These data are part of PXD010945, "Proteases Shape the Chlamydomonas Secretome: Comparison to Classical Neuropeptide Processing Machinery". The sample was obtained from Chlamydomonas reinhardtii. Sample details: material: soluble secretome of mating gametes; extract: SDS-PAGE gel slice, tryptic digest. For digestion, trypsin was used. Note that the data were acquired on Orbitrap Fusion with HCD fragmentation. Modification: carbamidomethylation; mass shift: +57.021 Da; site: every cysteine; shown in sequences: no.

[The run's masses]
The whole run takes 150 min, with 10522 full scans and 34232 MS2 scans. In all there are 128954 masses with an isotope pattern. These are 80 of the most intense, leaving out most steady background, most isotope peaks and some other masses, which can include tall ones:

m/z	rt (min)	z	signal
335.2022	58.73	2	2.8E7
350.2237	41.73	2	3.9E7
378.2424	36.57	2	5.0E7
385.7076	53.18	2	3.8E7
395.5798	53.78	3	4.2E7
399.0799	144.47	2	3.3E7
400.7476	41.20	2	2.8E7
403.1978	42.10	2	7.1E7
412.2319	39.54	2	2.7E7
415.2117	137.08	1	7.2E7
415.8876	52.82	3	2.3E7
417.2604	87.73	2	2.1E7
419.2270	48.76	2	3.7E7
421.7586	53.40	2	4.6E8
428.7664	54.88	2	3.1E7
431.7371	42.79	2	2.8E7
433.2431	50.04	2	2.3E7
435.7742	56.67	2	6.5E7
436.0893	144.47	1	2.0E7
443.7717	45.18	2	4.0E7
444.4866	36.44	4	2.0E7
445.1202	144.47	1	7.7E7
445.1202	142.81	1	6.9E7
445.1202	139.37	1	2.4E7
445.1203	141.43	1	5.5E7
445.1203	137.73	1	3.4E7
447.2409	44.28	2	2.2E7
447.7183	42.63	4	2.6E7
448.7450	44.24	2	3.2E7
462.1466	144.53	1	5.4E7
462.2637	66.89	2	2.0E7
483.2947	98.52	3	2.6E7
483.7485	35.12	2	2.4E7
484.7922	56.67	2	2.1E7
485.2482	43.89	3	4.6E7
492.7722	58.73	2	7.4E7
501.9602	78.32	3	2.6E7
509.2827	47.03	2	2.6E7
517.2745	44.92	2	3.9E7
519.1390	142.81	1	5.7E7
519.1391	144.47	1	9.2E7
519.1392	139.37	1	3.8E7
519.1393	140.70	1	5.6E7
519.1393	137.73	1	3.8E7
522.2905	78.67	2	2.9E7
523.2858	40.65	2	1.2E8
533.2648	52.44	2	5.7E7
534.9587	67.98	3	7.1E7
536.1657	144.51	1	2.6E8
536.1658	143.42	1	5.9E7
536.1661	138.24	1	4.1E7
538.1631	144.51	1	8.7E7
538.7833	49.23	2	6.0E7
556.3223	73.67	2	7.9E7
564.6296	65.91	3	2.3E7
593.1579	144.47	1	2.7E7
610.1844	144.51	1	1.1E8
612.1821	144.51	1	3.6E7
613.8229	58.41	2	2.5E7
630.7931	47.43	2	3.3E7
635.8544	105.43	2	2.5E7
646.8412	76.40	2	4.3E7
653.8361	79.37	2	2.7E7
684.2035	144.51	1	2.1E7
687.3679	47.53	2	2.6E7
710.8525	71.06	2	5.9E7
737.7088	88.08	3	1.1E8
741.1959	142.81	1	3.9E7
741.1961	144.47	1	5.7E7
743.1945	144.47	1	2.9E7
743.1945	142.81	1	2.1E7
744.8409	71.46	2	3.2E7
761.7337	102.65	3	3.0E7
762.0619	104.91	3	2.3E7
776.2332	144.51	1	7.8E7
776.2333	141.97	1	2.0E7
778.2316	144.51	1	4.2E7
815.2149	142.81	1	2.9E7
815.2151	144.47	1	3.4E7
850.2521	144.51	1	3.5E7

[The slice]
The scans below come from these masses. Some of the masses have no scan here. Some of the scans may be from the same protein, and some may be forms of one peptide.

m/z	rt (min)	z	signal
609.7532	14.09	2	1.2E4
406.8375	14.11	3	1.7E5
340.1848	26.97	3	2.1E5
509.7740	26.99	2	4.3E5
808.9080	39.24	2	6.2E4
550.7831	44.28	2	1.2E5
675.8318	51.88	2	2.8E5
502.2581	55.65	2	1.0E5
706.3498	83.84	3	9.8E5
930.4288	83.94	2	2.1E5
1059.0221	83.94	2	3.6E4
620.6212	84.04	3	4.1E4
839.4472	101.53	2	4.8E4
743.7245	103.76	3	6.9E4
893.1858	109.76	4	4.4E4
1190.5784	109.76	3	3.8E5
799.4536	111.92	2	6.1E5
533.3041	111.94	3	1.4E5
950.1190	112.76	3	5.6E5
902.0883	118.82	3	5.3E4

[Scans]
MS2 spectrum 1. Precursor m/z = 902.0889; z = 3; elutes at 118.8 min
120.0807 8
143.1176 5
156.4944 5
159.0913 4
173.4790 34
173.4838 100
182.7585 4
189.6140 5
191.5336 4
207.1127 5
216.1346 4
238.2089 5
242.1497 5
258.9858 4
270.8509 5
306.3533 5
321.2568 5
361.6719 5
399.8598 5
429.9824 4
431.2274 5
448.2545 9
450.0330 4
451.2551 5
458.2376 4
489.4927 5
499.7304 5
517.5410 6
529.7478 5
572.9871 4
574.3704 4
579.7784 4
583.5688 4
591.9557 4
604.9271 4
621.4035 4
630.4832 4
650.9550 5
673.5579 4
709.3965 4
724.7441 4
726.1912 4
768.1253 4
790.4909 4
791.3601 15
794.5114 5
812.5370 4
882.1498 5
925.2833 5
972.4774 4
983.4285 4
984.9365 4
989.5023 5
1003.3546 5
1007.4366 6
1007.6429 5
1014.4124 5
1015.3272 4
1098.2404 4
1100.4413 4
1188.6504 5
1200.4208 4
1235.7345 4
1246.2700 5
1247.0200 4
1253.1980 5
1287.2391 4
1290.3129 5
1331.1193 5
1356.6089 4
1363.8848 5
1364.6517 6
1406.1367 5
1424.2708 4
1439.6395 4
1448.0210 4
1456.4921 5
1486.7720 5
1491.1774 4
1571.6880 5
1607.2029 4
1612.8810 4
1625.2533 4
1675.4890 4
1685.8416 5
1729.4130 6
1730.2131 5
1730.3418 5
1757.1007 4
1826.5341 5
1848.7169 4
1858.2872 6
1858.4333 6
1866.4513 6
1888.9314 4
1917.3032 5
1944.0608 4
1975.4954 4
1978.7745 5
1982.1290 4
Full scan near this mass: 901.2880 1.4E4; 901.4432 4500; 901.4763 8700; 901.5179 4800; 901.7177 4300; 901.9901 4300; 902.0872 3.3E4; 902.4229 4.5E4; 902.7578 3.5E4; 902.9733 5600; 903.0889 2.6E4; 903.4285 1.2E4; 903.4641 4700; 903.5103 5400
Matched peaks: 791.3601 is y7, 1007.4366 is y9 +SE, 984.9365 is y17++, 242.1497 is b3 +GLA, 458.2376 is b5-H2O, 143.1176 is a2, 120.0807 is imm. F, 159.0913 is imm. W
Interpretation: GLAYAPYADLVWFETSEPSMEEAK
Confidence: uncertain
From: isocitrate lyase (CHLRE_06g282800v5, A8J244), if the peptide is right

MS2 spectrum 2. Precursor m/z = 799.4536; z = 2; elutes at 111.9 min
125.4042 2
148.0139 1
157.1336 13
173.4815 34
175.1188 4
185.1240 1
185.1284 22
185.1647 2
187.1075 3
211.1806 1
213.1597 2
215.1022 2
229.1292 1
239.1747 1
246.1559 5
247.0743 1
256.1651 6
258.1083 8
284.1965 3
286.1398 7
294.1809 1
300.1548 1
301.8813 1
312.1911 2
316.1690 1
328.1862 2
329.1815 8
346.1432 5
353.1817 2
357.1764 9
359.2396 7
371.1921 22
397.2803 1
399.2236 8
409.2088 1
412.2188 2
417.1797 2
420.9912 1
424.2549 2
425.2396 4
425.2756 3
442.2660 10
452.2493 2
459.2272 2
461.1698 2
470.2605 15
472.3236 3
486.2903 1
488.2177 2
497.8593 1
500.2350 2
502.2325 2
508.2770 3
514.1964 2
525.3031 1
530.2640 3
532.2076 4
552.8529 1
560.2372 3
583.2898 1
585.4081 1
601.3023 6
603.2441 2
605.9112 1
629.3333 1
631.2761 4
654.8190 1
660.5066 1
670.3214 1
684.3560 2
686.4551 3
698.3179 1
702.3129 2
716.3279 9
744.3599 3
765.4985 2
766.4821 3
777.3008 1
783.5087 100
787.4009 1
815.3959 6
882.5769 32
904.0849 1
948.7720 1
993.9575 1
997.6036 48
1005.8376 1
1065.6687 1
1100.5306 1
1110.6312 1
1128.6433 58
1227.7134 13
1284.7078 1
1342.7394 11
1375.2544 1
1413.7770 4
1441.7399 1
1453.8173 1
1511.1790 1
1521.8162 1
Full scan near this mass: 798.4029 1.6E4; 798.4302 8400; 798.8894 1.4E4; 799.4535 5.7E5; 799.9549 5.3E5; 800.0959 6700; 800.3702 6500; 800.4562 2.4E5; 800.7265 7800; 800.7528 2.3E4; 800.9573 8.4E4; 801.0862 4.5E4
Matched peaks: 175.1188 is y1 +R, 246.1559 is y2 +A, 359.2396 is y3 +I, 472.3236 is y4 +I, 585.4081 is y5 +L, 686.4551 is y6 +T, 783.5087 is y7 +P, 882.5769 is y8 +V, 997.6036 is y9 +D, 1128.6433 is y10 +M, 1227.7134 is y11 +V, 1342.7394 is y12 +D, 1413.7770 is y13 +A, 185.1284 is b2 +LA, 256.1651 is b3 +A, 371.1921 is b4 +D, 470.2605 is b5 +V, 601.3023 is b6 +M, 716.3279 is b7 +D, 815.3959 is b8 +V, 229.1292 is y2-NH3, 765.4985 is y7-H2O, 766.4821 is y7-NH3, 1110.6312 is y10-H2O, 353.1817 is b4-H2O, 452.2493 is b5-H2O, 583.2898 is b6-H2O, 698.3179 is b7-H2O, 157.1336 is a2, 442.2660 is a5, 787.4009 is a8, 187.1075 is DV-CO internal, 215.1022 is DV internal, 247.0743 is MD internal, 258.1083 is AAD internal, 286.1398 is ADV internal, 294.1809 is PTL-H2O internal, 312.1911 is PTL internal, 346.1432 is DVM internal, 357.1764 is AADV internal, 417.1797 is ADVM internal, 425.2756 is PTLI internal, 461.1698 is DVMD internal
Interpretation: LAADVMDVPTLIIAR
Confidence: secure
From: isocitrate lyase (CHLRE_06g282800v5, A8J244)

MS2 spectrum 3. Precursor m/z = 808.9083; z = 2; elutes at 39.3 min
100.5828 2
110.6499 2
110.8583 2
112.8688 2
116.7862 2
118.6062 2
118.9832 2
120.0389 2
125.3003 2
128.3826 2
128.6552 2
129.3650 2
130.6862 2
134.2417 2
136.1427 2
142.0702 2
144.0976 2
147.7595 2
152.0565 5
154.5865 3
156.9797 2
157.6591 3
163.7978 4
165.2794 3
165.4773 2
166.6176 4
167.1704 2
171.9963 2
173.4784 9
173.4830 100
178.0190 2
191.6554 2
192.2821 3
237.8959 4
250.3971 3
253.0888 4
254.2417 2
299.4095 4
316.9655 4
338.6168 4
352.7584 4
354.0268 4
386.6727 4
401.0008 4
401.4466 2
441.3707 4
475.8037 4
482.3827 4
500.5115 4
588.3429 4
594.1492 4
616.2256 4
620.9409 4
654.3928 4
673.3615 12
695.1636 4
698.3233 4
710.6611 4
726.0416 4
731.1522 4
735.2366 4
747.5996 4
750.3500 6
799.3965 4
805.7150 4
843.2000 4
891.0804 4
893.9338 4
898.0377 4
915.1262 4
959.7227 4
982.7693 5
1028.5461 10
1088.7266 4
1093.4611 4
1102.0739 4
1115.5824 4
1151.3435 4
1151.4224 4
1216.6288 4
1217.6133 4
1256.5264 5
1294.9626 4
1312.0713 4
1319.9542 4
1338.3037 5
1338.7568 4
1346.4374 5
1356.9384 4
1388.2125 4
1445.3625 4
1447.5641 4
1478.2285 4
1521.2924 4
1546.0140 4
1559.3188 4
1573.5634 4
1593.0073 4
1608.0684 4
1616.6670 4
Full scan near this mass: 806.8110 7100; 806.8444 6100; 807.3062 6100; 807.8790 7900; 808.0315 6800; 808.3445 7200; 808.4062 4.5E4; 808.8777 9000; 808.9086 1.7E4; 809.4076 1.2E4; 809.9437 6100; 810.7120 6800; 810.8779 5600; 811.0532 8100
Matched peaks: no assignments
Interpretation: no peptide assigned

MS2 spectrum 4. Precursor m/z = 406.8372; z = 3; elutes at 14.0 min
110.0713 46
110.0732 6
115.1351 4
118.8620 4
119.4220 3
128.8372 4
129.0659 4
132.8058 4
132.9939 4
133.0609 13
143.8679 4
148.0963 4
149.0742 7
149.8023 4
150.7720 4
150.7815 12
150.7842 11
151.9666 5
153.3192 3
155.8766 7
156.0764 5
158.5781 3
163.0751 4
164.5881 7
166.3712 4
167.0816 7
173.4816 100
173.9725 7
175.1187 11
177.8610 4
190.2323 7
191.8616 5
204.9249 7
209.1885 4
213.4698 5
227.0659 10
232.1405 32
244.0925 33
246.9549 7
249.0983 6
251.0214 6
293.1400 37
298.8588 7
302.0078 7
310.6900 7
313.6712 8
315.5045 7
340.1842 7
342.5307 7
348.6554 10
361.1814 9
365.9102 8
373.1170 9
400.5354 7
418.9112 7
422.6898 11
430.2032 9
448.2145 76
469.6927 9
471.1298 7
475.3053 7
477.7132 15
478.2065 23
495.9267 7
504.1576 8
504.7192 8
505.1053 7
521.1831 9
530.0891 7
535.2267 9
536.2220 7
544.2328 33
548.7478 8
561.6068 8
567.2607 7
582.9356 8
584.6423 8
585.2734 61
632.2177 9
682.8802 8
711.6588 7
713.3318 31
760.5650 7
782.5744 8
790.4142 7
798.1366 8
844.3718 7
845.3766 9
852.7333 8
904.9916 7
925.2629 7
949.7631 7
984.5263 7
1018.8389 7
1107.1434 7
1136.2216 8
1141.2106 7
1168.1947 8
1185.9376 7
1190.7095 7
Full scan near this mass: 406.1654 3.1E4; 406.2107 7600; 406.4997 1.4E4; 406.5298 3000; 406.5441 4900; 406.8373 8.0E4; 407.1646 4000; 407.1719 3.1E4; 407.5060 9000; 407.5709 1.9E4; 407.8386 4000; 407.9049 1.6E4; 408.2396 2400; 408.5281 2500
Matched peaks: 175.1187 is y1 +R, 232.1405 is y2 +G, 361.1814 is y3 +E, 448.2145 is y4 +S, 585.2734 is y5 +H, 293.1400 is y5++, 713.3318 is y6 +Q, 844.3718 is y7 +M, 422.6898 is y7++, 544.2328 is y9++ +DQ, 430.2032 is y4-H2O, 567.2607 is y5-H2O, 348.6554 is y6-NH3++, 477.7132 is y8-H2O++, 478.2065 is y8-NH3++, 535.2267 is y9-H2O++, 110.0713 is imm. H
Interpretation: MDQMQHSEGR
Confidence: secure
From: isocitrate lyase (CHLRE_06g282800v5, A8J244)

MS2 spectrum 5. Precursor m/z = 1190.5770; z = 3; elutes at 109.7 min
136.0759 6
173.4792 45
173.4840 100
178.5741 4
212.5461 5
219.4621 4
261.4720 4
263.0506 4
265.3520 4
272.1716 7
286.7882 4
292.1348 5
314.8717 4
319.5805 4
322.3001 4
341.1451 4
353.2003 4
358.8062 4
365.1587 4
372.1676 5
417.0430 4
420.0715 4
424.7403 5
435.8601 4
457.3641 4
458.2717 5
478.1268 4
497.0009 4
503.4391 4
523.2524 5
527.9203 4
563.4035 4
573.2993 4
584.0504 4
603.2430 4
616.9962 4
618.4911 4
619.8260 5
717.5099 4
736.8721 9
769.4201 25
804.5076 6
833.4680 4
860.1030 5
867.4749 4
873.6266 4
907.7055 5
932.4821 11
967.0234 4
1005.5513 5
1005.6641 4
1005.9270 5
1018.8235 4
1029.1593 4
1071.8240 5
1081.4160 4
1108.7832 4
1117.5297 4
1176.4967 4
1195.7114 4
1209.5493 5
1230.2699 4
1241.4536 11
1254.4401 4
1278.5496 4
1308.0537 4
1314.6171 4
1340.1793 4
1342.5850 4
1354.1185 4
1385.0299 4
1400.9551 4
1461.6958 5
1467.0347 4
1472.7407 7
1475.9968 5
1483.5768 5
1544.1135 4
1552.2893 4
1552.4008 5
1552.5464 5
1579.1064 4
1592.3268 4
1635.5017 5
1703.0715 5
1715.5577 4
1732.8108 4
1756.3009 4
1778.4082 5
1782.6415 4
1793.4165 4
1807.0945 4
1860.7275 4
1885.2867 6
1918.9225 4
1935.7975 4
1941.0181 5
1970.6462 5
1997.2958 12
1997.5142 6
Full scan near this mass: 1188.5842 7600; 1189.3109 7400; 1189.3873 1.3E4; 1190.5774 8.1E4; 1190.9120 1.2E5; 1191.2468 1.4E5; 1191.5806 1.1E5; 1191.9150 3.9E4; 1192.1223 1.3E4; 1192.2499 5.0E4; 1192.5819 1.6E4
Matched peaks: 272.1716 is y2 +PR, 458.2717 is y4 +SV, 573.2993 is y5 +D, 769.4201 is y7 +PV, 932.4821 is y8 +Y, 1472.7407 is y13, 736.8721 is y13++, 136.0759 is imm. Y
Interpretation: AIYLSGWQVAADANSASQTYPDQSLYPVDSVPR
Confidence: uncertain
From: isocitrate lyase (CHLRE_06g282800v5, A8J244), if the peptide is right

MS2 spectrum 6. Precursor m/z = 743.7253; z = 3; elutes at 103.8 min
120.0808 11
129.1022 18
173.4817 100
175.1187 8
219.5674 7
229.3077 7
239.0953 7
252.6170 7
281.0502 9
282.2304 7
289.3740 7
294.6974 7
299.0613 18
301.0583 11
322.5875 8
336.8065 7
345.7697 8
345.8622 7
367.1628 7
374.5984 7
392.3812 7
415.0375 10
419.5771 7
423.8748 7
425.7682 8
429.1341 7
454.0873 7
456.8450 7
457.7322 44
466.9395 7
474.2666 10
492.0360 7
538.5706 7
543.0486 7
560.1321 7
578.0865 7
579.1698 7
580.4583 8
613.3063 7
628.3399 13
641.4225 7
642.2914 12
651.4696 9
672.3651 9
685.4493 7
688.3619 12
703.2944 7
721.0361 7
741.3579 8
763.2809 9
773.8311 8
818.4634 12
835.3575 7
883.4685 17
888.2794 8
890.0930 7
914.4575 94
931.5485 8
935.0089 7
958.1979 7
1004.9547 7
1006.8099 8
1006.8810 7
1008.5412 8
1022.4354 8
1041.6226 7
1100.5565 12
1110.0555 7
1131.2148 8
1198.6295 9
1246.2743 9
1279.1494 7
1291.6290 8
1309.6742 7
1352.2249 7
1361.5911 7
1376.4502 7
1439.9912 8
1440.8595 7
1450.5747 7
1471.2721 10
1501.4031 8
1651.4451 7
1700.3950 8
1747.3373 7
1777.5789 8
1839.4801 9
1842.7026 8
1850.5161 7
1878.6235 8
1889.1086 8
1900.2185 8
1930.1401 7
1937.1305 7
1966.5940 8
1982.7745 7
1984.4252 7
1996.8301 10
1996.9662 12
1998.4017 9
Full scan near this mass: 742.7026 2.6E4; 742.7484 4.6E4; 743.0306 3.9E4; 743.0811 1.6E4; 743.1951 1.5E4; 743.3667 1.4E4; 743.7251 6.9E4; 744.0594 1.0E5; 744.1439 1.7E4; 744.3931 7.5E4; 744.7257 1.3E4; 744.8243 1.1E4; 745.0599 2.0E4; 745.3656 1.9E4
Matched peaks: 175.1187 is y1 +R, 474.2666 is y4 +AVE, 688.3619 is y6 +DV, 914.4575 is y8 +PE, 457.7322 is y8++, 1100.5565 is y10 +SV, 883.4685 is b8, 1198.6295 is b11-H2O, 642.2914 is PCDGVL internal, 120.0808 is imm. F
Interpretation: IKPCDGVLVFSVPEDVAVER
Confidence: probable
From: Guanylate kinase 1 (CHLRE_08g377350v5, A0A2K3DHS7)

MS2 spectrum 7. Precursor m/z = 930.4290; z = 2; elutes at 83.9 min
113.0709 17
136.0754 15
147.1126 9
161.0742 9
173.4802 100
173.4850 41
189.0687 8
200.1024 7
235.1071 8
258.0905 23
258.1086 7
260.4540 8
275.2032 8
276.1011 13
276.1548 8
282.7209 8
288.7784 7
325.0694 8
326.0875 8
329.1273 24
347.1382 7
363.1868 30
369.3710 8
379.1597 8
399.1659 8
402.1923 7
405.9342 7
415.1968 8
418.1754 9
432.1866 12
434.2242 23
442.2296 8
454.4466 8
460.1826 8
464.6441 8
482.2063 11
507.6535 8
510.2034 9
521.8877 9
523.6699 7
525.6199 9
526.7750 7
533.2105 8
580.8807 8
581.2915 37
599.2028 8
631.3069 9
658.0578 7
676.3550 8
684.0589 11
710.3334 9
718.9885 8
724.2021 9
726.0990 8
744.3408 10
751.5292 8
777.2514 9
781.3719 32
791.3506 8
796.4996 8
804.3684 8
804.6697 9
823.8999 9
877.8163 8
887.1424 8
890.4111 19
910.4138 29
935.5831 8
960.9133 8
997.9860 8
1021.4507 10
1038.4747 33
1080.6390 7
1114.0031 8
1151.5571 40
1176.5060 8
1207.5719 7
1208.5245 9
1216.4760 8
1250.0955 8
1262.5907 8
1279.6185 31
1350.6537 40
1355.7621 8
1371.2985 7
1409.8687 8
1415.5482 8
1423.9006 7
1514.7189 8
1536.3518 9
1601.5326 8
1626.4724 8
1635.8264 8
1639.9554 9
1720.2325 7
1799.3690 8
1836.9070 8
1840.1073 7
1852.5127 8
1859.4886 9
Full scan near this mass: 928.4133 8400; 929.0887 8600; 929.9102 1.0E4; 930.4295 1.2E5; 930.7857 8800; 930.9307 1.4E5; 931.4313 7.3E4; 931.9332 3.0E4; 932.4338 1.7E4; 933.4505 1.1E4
Matched peaks: 147.1126 is y1 +K, 276.1548 is y2 +E, 363.1868 is y3 +S, 434.2242 is y4 +A, 581.2915 is y5 +F, 710.3334 is y6 +E, 781.3719 is y7 +A, 910.4138 is y8 +E, 1038.4747 is y9 +Q, 1151.5571 is y10 +L, 1279.6185 is y11 +Q, 1350.6537 is y12 +A, 189.0687 is b2 +GM, 276.1011 is b3 +S, 347.1382 is b4 +A, 510.2034 is b5 +Y, 1021.4507 is y9-NH3, 1262.5907 is y11-NH3, 631.3069 is y11-H2O++, 258.0905 is b3-H2O, 329.1273 is b4-H2O, 804.3684 is b8-H2O, 161.0742 is a2, 482.2063 is a5, 442.2296 is LQEA internal, 136.0754 is imm. Y
Interpretation: GMSAYAQLQEAEFASEK
Confidence: secure
From: isocitrate lyase (CHLRE_06g282800v5, A8J244)

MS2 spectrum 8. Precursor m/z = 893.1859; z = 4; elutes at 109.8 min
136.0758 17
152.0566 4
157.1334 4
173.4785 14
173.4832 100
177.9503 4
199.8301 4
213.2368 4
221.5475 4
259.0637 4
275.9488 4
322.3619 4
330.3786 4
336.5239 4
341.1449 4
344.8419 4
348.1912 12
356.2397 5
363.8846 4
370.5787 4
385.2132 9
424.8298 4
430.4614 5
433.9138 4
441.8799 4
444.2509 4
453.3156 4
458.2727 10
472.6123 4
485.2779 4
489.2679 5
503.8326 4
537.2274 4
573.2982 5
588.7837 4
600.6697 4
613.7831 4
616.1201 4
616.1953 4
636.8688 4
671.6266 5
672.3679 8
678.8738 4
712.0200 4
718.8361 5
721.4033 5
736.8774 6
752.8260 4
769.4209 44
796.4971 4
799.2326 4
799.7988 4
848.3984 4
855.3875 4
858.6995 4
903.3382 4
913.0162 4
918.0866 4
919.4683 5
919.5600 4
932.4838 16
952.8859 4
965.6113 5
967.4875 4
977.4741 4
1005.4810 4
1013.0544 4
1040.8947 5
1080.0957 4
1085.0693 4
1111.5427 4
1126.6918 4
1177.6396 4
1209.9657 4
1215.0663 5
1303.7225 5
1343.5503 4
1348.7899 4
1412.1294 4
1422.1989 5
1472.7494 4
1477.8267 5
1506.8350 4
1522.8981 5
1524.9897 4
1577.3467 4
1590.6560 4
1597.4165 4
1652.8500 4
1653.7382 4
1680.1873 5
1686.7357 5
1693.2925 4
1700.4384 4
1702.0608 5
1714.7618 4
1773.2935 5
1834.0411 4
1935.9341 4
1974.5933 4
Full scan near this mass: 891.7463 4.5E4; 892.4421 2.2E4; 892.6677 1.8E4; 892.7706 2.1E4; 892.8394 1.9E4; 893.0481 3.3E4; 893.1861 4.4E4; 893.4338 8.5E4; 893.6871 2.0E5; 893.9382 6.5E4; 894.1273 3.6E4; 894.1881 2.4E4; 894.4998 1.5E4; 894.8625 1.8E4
Matched peaks: 458.2727 is y4, 573.2982 is y5 +D, 672.3679 is y6 +V, 769.4209 is y7 +P, 385.2132 is y7++, 932.4838 is y8 +Y, 1472.7494 is y13, 736.8774 is y13++, 1693.2925 is y31++, 348.1912 is b3 +AIY, 919.4683 is b8, 157.1334 is a2, 341.1449 is PDQ internal, 136.0758 is imm. Y
Interpretation: AIYLSGWQVAADANSASQTYPDQSLYPVDSVPR
Confidence: probable
From: isocitrate lyase (CHLRE_06g282800v5, A8J244)

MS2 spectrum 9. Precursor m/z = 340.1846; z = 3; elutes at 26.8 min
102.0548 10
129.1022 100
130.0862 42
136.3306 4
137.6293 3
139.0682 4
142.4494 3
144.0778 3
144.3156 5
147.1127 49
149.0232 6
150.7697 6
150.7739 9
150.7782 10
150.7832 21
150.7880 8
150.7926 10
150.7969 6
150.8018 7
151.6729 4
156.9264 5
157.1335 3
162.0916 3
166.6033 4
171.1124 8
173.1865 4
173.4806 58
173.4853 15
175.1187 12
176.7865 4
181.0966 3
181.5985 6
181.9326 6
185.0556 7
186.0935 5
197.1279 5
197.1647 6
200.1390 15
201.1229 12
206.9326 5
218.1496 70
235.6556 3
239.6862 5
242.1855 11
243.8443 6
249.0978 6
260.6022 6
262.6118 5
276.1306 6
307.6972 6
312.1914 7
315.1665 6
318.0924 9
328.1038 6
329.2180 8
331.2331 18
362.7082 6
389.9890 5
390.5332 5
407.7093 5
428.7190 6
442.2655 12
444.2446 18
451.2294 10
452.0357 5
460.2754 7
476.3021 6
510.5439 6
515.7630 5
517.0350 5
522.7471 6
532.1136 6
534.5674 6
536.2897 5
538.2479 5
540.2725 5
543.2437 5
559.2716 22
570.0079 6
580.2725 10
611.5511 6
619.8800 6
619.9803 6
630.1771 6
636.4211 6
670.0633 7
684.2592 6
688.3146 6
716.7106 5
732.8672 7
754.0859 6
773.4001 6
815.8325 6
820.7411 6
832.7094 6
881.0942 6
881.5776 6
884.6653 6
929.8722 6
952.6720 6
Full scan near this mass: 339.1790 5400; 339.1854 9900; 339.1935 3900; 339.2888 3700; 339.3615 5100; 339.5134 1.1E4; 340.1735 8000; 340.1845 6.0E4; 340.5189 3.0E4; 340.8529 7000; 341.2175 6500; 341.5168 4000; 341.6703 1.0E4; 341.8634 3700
Matched peaks: 147.1127 is y1 +K, 218.1496 is y2 +A, 331.2331 is y3 +I, 460.2754 is y4 +E, 242.1855 is b2 +KL, 329.2180 is b3 +S, 444.2446 is b4 +D, 559.2716 is b5 +D, 688.3146 is b6 +E, 129.1022 is y1-H2O, 130.0862 is y1-NH3, 200.1390 is y2-H2O, 201.1229 is y2-NH3, 442.2655 is y4-H2O, 312.1914 is b3-NH3, 318.0924 is SDD internal, 102.0548 is imm. E
Interpretation: KLSDDEIAK
Confidence: secure
From: isocitrate lyase (CHLRE_06g282800v5, A8J244)

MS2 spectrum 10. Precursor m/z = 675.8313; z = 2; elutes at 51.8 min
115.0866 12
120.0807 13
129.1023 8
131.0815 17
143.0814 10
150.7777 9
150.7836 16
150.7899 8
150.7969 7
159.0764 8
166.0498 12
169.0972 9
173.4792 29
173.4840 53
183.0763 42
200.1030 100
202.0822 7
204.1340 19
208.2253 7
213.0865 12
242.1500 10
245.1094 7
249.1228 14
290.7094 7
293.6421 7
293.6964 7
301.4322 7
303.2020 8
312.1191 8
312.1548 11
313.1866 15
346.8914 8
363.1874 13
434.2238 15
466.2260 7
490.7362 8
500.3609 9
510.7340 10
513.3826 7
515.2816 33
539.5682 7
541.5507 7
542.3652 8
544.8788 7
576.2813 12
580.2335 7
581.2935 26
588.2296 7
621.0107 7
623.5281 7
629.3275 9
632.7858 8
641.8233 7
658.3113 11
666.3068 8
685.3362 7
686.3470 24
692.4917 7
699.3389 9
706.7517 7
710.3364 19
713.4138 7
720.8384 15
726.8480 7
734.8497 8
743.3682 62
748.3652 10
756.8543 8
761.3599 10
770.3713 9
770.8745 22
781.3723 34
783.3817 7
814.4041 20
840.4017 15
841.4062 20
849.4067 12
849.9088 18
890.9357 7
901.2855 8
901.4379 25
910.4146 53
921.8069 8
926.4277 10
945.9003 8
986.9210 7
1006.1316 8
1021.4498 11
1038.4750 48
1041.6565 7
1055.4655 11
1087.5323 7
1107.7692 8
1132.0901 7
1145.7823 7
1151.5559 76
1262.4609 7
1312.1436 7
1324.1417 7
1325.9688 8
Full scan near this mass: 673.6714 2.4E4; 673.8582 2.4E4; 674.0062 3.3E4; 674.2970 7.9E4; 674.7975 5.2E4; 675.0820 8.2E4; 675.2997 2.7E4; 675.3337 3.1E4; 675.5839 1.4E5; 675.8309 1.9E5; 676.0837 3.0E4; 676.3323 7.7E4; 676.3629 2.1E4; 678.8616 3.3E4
Compared with scan 7, this peptide measures about 509.20 Da lighter. Recurring here: that scan's y3, y4, y5, y6, y7, y8, y9 and y10.
Matched peaks: 363.1874 is y3 +SEK, 434.2238 is y4 +A, 581.2935 is y5 +F, 710.3364 is y6 +E, 781.3723 is y7 +A, 910.4146 is y8 +E, 1038.4750 is y9 +Q, 1151.5559 is y10 +L, 576.2813 is y10++, 200.1030 is b2 +AQ, 313.1866 is b3 +L, 770.3713 is b7, 129.1023 is y1-H2O, 1021.4498 is y9-NH3, 510.7340 is y9-H2O++, 183.0763 is b2-NH3, 120.0807 is imm. F
Interpretation: AQLQEAEFASEK
Confidence: secure
From: isocitrate lyase (CHLRE_06g282800v5, A8J244)

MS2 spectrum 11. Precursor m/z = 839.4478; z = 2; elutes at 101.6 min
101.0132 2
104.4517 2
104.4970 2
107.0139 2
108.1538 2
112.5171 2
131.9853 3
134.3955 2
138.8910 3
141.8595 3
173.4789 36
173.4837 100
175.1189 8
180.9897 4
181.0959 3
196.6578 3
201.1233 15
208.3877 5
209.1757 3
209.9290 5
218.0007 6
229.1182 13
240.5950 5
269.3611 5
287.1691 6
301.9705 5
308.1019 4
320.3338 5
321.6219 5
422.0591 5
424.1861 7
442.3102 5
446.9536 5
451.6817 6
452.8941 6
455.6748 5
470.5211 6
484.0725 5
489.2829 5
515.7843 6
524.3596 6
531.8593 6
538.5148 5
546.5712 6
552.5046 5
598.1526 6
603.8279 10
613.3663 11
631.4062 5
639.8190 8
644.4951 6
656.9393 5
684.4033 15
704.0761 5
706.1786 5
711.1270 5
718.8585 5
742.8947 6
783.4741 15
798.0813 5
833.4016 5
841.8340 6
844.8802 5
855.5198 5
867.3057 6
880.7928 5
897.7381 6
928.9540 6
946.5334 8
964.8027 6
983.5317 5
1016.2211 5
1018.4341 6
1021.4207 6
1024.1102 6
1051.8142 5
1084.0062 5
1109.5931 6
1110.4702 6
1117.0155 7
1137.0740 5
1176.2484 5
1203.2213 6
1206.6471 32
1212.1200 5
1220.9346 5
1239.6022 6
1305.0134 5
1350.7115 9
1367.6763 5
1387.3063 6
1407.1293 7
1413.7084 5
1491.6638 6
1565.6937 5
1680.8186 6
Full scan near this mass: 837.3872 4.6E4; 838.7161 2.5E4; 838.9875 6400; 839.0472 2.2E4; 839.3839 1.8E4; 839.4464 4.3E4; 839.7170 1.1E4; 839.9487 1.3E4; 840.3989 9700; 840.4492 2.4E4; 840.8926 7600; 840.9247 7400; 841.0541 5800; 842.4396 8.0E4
Matched peaks: 175.1189 is y1 +R, 613.3663 is y5, 684.4033 is y6 +A, 783.4741 is y7 +V, 946.5334 is y8 +Y, 1109.5931 is y9 +Y, 1206.6471 is y10 +P, 603.8279 is y10++, 1350.7115 is y12 +GS, 229.1182 is b2 +DL, 201.1233 is a2, 424.1861 is PYY internal
Interpretation: DLVGSPYYVAPEVLR
Confidence: secure
From: Calcium-dependent protein kinase (CrCDPK1, A8IHF4)

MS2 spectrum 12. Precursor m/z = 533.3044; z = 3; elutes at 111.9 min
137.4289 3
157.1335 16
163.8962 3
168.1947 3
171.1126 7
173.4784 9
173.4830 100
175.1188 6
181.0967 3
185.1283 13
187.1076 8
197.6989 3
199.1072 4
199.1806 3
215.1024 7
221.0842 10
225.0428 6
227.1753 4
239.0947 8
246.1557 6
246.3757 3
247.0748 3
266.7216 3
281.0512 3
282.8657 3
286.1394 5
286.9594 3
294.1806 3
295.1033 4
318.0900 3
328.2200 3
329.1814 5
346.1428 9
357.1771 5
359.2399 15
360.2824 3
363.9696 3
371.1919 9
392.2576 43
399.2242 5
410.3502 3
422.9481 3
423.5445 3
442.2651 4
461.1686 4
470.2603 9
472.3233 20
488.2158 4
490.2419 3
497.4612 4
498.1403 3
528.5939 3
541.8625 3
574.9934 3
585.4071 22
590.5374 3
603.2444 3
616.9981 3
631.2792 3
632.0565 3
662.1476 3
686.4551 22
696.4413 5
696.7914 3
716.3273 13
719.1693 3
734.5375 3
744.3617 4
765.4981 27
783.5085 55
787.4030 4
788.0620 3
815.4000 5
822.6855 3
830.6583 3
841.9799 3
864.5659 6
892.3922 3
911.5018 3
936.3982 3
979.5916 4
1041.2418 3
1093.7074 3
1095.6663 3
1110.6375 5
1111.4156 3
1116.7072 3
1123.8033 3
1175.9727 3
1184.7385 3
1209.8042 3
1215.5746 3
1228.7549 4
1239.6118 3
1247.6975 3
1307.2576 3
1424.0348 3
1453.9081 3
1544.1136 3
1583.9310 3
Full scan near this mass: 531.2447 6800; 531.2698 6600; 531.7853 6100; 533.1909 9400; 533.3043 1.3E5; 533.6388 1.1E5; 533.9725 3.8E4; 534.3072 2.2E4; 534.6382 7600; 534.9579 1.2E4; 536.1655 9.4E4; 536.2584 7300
The same neutral mass as scan 2, in a different charge state and at about the same time. Recurring here: scan 2's b8, y1, y2, y3, y4, y5, y6 and y7.
Matched peaks: 175.1188 is y1 +R, 246.1557 is y2 +A, 359.2399 is y3 +I, 472.3233 is y4 +I, 585.4071 is y5 +L, 686.4551 is y6 +T, 783.5085 is y7 +P, 392.2576 is y7++, 185.1283 is b2 +LA, 371.1919 is b4 +AD, 470.2603 is b5 +V, 716.3273 is b7 +MD, 815.4000 is b8 +V, 765.4981 is y7-H2O, 864.5659 is y8-H2O, 979.5916 is y9-H2O, 1110.6375 is y10-H2O, 157.1335 is a2, 442.2651 is a5, 787.4030 is a8, 171.1126 is PT-CO internal, 181.0967 is PT-H2O internal, 187.1076 is DV-CO internal, 199.1072 is PT internal, 199.1806 is LI-CO internal, 215.1024 is DV internal, 227.1753 is LI internal, 247.0748 is MD internal, 286.1394 is ADV internal, 328.2200 is TLI internal, 346.1428 is DVM internal, 357.1771 is AADV internal, 461.1686 is DVMD internal
Interpretation: LAADVMDVPTLIIAR
Confidence: secure
From: isocitrate lyase (CHLRE_06g282800v5, A8J244)

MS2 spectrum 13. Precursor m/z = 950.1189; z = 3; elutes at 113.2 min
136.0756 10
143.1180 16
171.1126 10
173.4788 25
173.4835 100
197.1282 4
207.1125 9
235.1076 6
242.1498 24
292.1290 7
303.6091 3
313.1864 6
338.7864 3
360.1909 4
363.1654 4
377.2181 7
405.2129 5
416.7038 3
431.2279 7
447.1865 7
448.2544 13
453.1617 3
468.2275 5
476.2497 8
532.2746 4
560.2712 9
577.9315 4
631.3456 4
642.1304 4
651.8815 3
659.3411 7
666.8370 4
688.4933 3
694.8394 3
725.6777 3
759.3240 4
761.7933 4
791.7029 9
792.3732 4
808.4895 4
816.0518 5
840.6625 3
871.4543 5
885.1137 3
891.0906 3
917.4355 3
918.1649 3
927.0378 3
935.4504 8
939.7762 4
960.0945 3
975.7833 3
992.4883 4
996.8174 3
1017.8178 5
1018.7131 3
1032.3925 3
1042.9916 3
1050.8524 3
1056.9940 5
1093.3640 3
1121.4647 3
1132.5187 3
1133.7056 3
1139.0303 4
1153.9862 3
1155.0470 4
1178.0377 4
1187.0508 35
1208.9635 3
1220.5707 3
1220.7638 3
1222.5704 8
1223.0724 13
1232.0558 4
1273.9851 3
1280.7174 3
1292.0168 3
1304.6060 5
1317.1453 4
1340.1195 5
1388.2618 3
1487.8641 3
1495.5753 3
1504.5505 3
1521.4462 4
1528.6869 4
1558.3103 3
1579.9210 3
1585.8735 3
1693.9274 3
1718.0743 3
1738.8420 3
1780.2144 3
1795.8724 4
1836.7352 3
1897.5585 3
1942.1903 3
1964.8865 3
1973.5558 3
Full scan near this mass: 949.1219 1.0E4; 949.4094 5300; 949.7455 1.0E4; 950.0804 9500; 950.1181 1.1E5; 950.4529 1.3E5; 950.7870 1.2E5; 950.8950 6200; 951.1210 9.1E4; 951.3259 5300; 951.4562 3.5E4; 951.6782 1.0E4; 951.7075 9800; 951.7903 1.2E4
Matched peaks: 935.4504 is y8, 468.2275 is y8++, 1528.6869 is y13, 1056.9940 is y18++, 1187.0508 is y20++ +PY, 1222.5704 is y21++ +A, 171.1126 is b2 +GL, 242.1498 is b3 +A, 405.2129 is b4 +Y, 476.2497 is b5 +A, 871.4543 is y8-CH4SO, 917.4355 is y8-H2O, 1155.0470 is y20-CH4SO++, 1178.0377 is y20-H2O++, 143.1180 is a2, 377.2181 is a4, 448.2544 is a5, 447.1865 is PYAD internal, 560.2712 is PYADL internal, 659.3411 is PYADLV internal, 136.0756 is imm. Y, 1223.0724 is y21++ iso1
Interpretation: GLAYAPYADLVWFETSEPSM[Oxidation]EEAKK
Confidence: probable
From: isocitrate lyase (CHLRE_06g282800v5, A8J244)

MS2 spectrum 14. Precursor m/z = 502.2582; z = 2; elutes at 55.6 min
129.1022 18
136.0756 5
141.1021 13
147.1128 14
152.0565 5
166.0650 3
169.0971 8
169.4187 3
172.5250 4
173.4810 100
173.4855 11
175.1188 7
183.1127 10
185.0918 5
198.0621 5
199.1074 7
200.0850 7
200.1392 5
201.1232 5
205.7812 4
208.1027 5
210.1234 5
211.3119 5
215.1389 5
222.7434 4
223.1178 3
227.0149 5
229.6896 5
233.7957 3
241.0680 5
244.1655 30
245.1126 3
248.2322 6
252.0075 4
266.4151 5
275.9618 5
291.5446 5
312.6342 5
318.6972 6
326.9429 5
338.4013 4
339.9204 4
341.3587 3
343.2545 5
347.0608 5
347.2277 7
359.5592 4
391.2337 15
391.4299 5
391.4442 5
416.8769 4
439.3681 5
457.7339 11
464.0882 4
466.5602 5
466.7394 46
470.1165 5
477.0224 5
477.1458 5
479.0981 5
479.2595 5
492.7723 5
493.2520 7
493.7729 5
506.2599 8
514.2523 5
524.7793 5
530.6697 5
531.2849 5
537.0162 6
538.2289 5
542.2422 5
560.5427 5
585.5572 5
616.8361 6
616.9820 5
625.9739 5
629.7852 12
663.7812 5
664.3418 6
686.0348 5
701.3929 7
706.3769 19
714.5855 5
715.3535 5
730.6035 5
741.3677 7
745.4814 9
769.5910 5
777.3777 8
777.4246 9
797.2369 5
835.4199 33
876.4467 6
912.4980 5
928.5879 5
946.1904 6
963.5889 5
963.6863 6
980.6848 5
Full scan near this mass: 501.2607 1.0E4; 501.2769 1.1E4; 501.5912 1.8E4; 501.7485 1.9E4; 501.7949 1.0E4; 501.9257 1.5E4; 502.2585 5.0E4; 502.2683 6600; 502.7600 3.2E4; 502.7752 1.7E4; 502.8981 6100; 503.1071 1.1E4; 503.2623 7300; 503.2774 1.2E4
Matched peaks: 147.1128 is y1 +K, 244.1655 is y2 +P, 391.2337 is y3 +F, 506.2599 is y4 +D, 706.3769 is y6 +TV, 835.4199 is y7 +E, 466.7394 is y8++ +P, 169.0971 is b2 +AP, 129.1022 is y1-H2O, 457.7339 is y8-H2O++, 141.1021 is a2, 493.2520 is parent-H2O++, 542.2422 is PETVD internal
Interpretation: APETVDFPK
Confidence: secure
From: Pherophorin-C6 protein (Q3HTK1)

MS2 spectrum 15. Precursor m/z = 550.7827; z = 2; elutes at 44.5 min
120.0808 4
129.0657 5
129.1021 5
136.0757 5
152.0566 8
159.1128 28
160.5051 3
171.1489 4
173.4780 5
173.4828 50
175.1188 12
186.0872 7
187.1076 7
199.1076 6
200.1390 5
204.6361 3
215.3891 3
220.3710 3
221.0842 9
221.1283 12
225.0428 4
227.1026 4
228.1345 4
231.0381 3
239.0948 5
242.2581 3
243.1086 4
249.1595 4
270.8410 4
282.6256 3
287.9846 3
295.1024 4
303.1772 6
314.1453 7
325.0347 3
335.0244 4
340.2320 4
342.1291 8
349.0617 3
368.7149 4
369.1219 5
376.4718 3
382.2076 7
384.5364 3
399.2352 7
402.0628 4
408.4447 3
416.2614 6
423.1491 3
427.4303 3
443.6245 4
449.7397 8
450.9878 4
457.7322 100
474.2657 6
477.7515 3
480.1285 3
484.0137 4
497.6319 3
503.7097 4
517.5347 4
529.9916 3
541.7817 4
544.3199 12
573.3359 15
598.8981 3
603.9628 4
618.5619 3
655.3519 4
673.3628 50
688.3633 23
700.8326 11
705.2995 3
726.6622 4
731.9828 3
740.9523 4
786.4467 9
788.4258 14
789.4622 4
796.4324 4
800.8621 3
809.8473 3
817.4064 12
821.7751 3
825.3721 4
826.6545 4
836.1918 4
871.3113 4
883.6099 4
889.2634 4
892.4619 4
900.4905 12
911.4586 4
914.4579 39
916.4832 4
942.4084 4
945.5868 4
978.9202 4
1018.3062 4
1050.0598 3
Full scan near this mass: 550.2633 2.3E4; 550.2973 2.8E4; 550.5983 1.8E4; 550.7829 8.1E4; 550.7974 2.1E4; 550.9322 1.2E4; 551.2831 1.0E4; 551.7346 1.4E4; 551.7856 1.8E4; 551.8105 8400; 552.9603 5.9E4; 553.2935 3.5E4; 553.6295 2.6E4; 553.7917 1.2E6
Relative to scan 6, the neutral mass is about 1128.60 Da lighter. Shared peaks include scan 6's y1, y4, y6, y8 and y8++.
Matched peaks: 175.1188 is y1 +R, 474.2657 is y4 +AVE, 573.3359 is y5 +V, 688.3633 is y6 +D, 817.4064 is y7 +E, 914.4579 is y8 +P, 457.7322 is y8++, 187.1076 is b2 +SV, 159.1128 is a2, 541.7817 is parent-H2O++, 342.1291 is PED internal
Interpretation: SVPEDVAVER
Confidence: secure
From: Guanylate kinase 1 (CHLRE_08g377350v5, A0A2K3DHS7)

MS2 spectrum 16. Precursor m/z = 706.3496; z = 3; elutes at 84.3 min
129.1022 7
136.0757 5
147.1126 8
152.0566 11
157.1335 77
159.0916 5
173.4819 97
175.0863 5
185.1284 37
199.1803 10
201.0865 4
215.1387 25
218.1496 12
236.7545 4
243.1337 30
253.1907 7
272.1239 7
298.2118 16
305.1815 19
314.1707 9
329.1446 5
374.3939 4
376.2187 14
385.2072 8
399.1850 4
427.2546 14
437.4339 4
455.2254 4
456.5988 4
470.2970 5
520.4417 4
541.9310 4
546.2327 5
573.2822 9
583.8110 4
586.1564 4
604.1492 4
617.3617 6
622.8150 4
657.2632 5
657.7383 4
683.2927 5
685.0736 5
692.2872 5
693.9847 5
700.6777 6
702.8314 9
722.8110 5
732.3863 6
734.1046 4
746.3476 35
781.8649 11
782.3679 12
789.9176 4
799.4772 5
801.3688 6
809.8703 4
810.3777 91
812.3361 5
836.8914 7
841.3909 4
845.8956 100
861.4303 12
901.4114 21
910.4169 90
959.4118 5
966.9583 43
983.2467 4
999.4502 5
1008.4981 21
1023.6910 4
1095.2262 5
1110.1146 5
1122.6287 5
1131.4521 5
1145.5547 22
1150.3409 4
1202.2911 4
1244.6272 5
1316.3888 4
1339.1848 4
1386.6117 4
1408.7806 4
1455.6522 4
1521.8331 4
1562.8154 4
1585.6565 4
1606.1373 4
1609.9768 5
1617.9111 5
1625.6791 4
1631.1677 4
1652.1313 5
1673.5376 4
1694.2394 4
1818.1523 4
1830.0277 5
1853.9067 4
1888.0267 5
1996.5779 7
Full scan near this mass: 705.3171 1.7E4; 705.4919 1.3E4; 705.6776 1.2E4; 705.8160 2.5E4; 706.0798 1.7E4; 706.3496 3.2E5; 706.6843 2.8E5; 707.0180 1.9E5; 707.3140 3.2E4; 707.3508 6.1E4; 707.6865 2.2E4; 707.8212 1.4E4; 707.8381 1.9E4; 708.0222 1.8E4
Matched peaks: 147.1126 is y1 +K, 218.1496 is y2 +A, 305.1815 is y3 +S, 376.2187 is y4 +A, 617.3617 is y6 +QL, 732.3863 is y7 +D, 861.4303 is y8 +E, 1008.4981 is y9 +F, 1145.5547 is y10 +H, 573.2822 is y10++, 1244.6272 is y11 +V, 622.8150 is y11++, 702.8314 is y12++ +C, 746.3476 is y13++ +S, 781.8649 is y14++ +A, 810.3777 is y15++ +G, 845.8956 is y16++ +A, 910.4169 is y17++ +E, 966.9583 is y18++ +I, 185.1284 is b2 +AL, 298.2118 is b3 +I, 427.2546 is b4 +E, 129.1022 is y1-H2O, 801.3688 is y15-H2O++, 836.8914 is y16-H2O++, 901.4114 is y17-H2O++, 157.1335 is a2, 700.6777 is parent-NH3+++, 201.0865 is EA internal, 215.1387 is IE-CO internal, 243.1337 is IE internal, 314.1707 is IEA internal, 329.1446 is EAGA internal, 782.3679 is y14++ iso1
Interpretation: ALIEAGASCVHFEDQLASAK
Confidence: secure
From: isocitrate lyase (CHLRE_06g282800v5, A8J244)

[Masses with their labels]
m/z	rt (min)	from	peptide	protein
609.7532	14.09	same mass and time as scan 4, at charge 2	MDQMQHSEGR	isocitrate lyase (A8J244)
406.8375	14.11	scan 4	MDQMQHSEGR	isocitrate lyase (A8J244)
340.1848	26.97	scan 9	KLSDDEIAK	isocitrate lyase (A8J244)
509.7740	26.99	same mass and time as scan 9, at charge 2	KLSDDEIAK	isocitrate lyase (A8J244)
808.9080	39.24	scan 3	unassigned	-
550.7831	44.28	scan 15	SVPEDVAVER	Guanylate kinase 1 (A0A2K3DHS7)
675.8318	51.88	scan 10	AQLQEAEFASEK	isocitrate lyase (A8J244)
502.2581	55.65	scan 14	APETVDFPK	Pherophorin-C6 protein (Q3HTK1)
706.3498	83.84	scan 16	ALIEAGASCVHFEDQLASAK	isocitrate lyase (A8J244)
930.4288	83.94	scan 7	GMSAYAQLQEAEFASEK	isocitrate lyase (A8J244)
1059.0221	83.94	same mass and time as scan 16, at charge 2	ALIEAGASCVHFEDQLASAK	isocitrate lyase (A8J244)
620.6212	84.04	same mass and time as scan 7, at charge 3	GMSAYAQLQEAEFASEK	isocitrate lyase (A8J244)
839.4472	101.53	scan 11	DLVGSPYYVAPEVLR	CrCDPK1
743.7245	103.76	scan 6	IKPCDGVLVFSVPEDVAVER	Guanylate kinase 1 (A0A2K3DHS7)
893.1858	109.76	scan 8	AIYLSGWQVAADANSASQTYPDQSLYPVDSVPR	isocitrate lyase (A8J244)
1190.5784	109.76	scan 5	AIYLSGWQVAADANSASQTYPDQSLYPVDSVPR (uncertain)	isocitrate lyase (A8J244), if the peptide is right
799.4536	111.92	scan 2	LAADVMDVPTLIIAR	isocitrate lyase (A8J244)
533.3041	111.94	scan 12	LAADVMDVPTLIIAR	isocitrate lyase (A8J244)
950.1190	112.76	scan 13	GLAYAPYADLVWFETSEPSM[Oxidation]EEAKK	isocitrate lyase (A8J244)
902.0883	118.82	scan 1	GLAYAPYADLVWFETSEPSMEEAK (uncertain)	isocitrate lyase (A8J244), if the peptide is right

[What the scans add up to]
- Scans 2, 4, 7, 8, 9, 10, 12, 13 and 16: 8 peptides of isocitrate lyase (CHLRE_06g282800v5, A8J244). These scans cover residues 75-107, 119-128, 157-176, 201-215, 259-283, 310-318 and 356-372 of its 417 residues. Scans 1 and 5 may belong here too.
- Scans 6 and 15: 2 peptides of Guanylate kinase 1 (CHLRE_08g377350v5, A0A2K3DHS7). These scans cover residues 47-66 of its 1090 residues.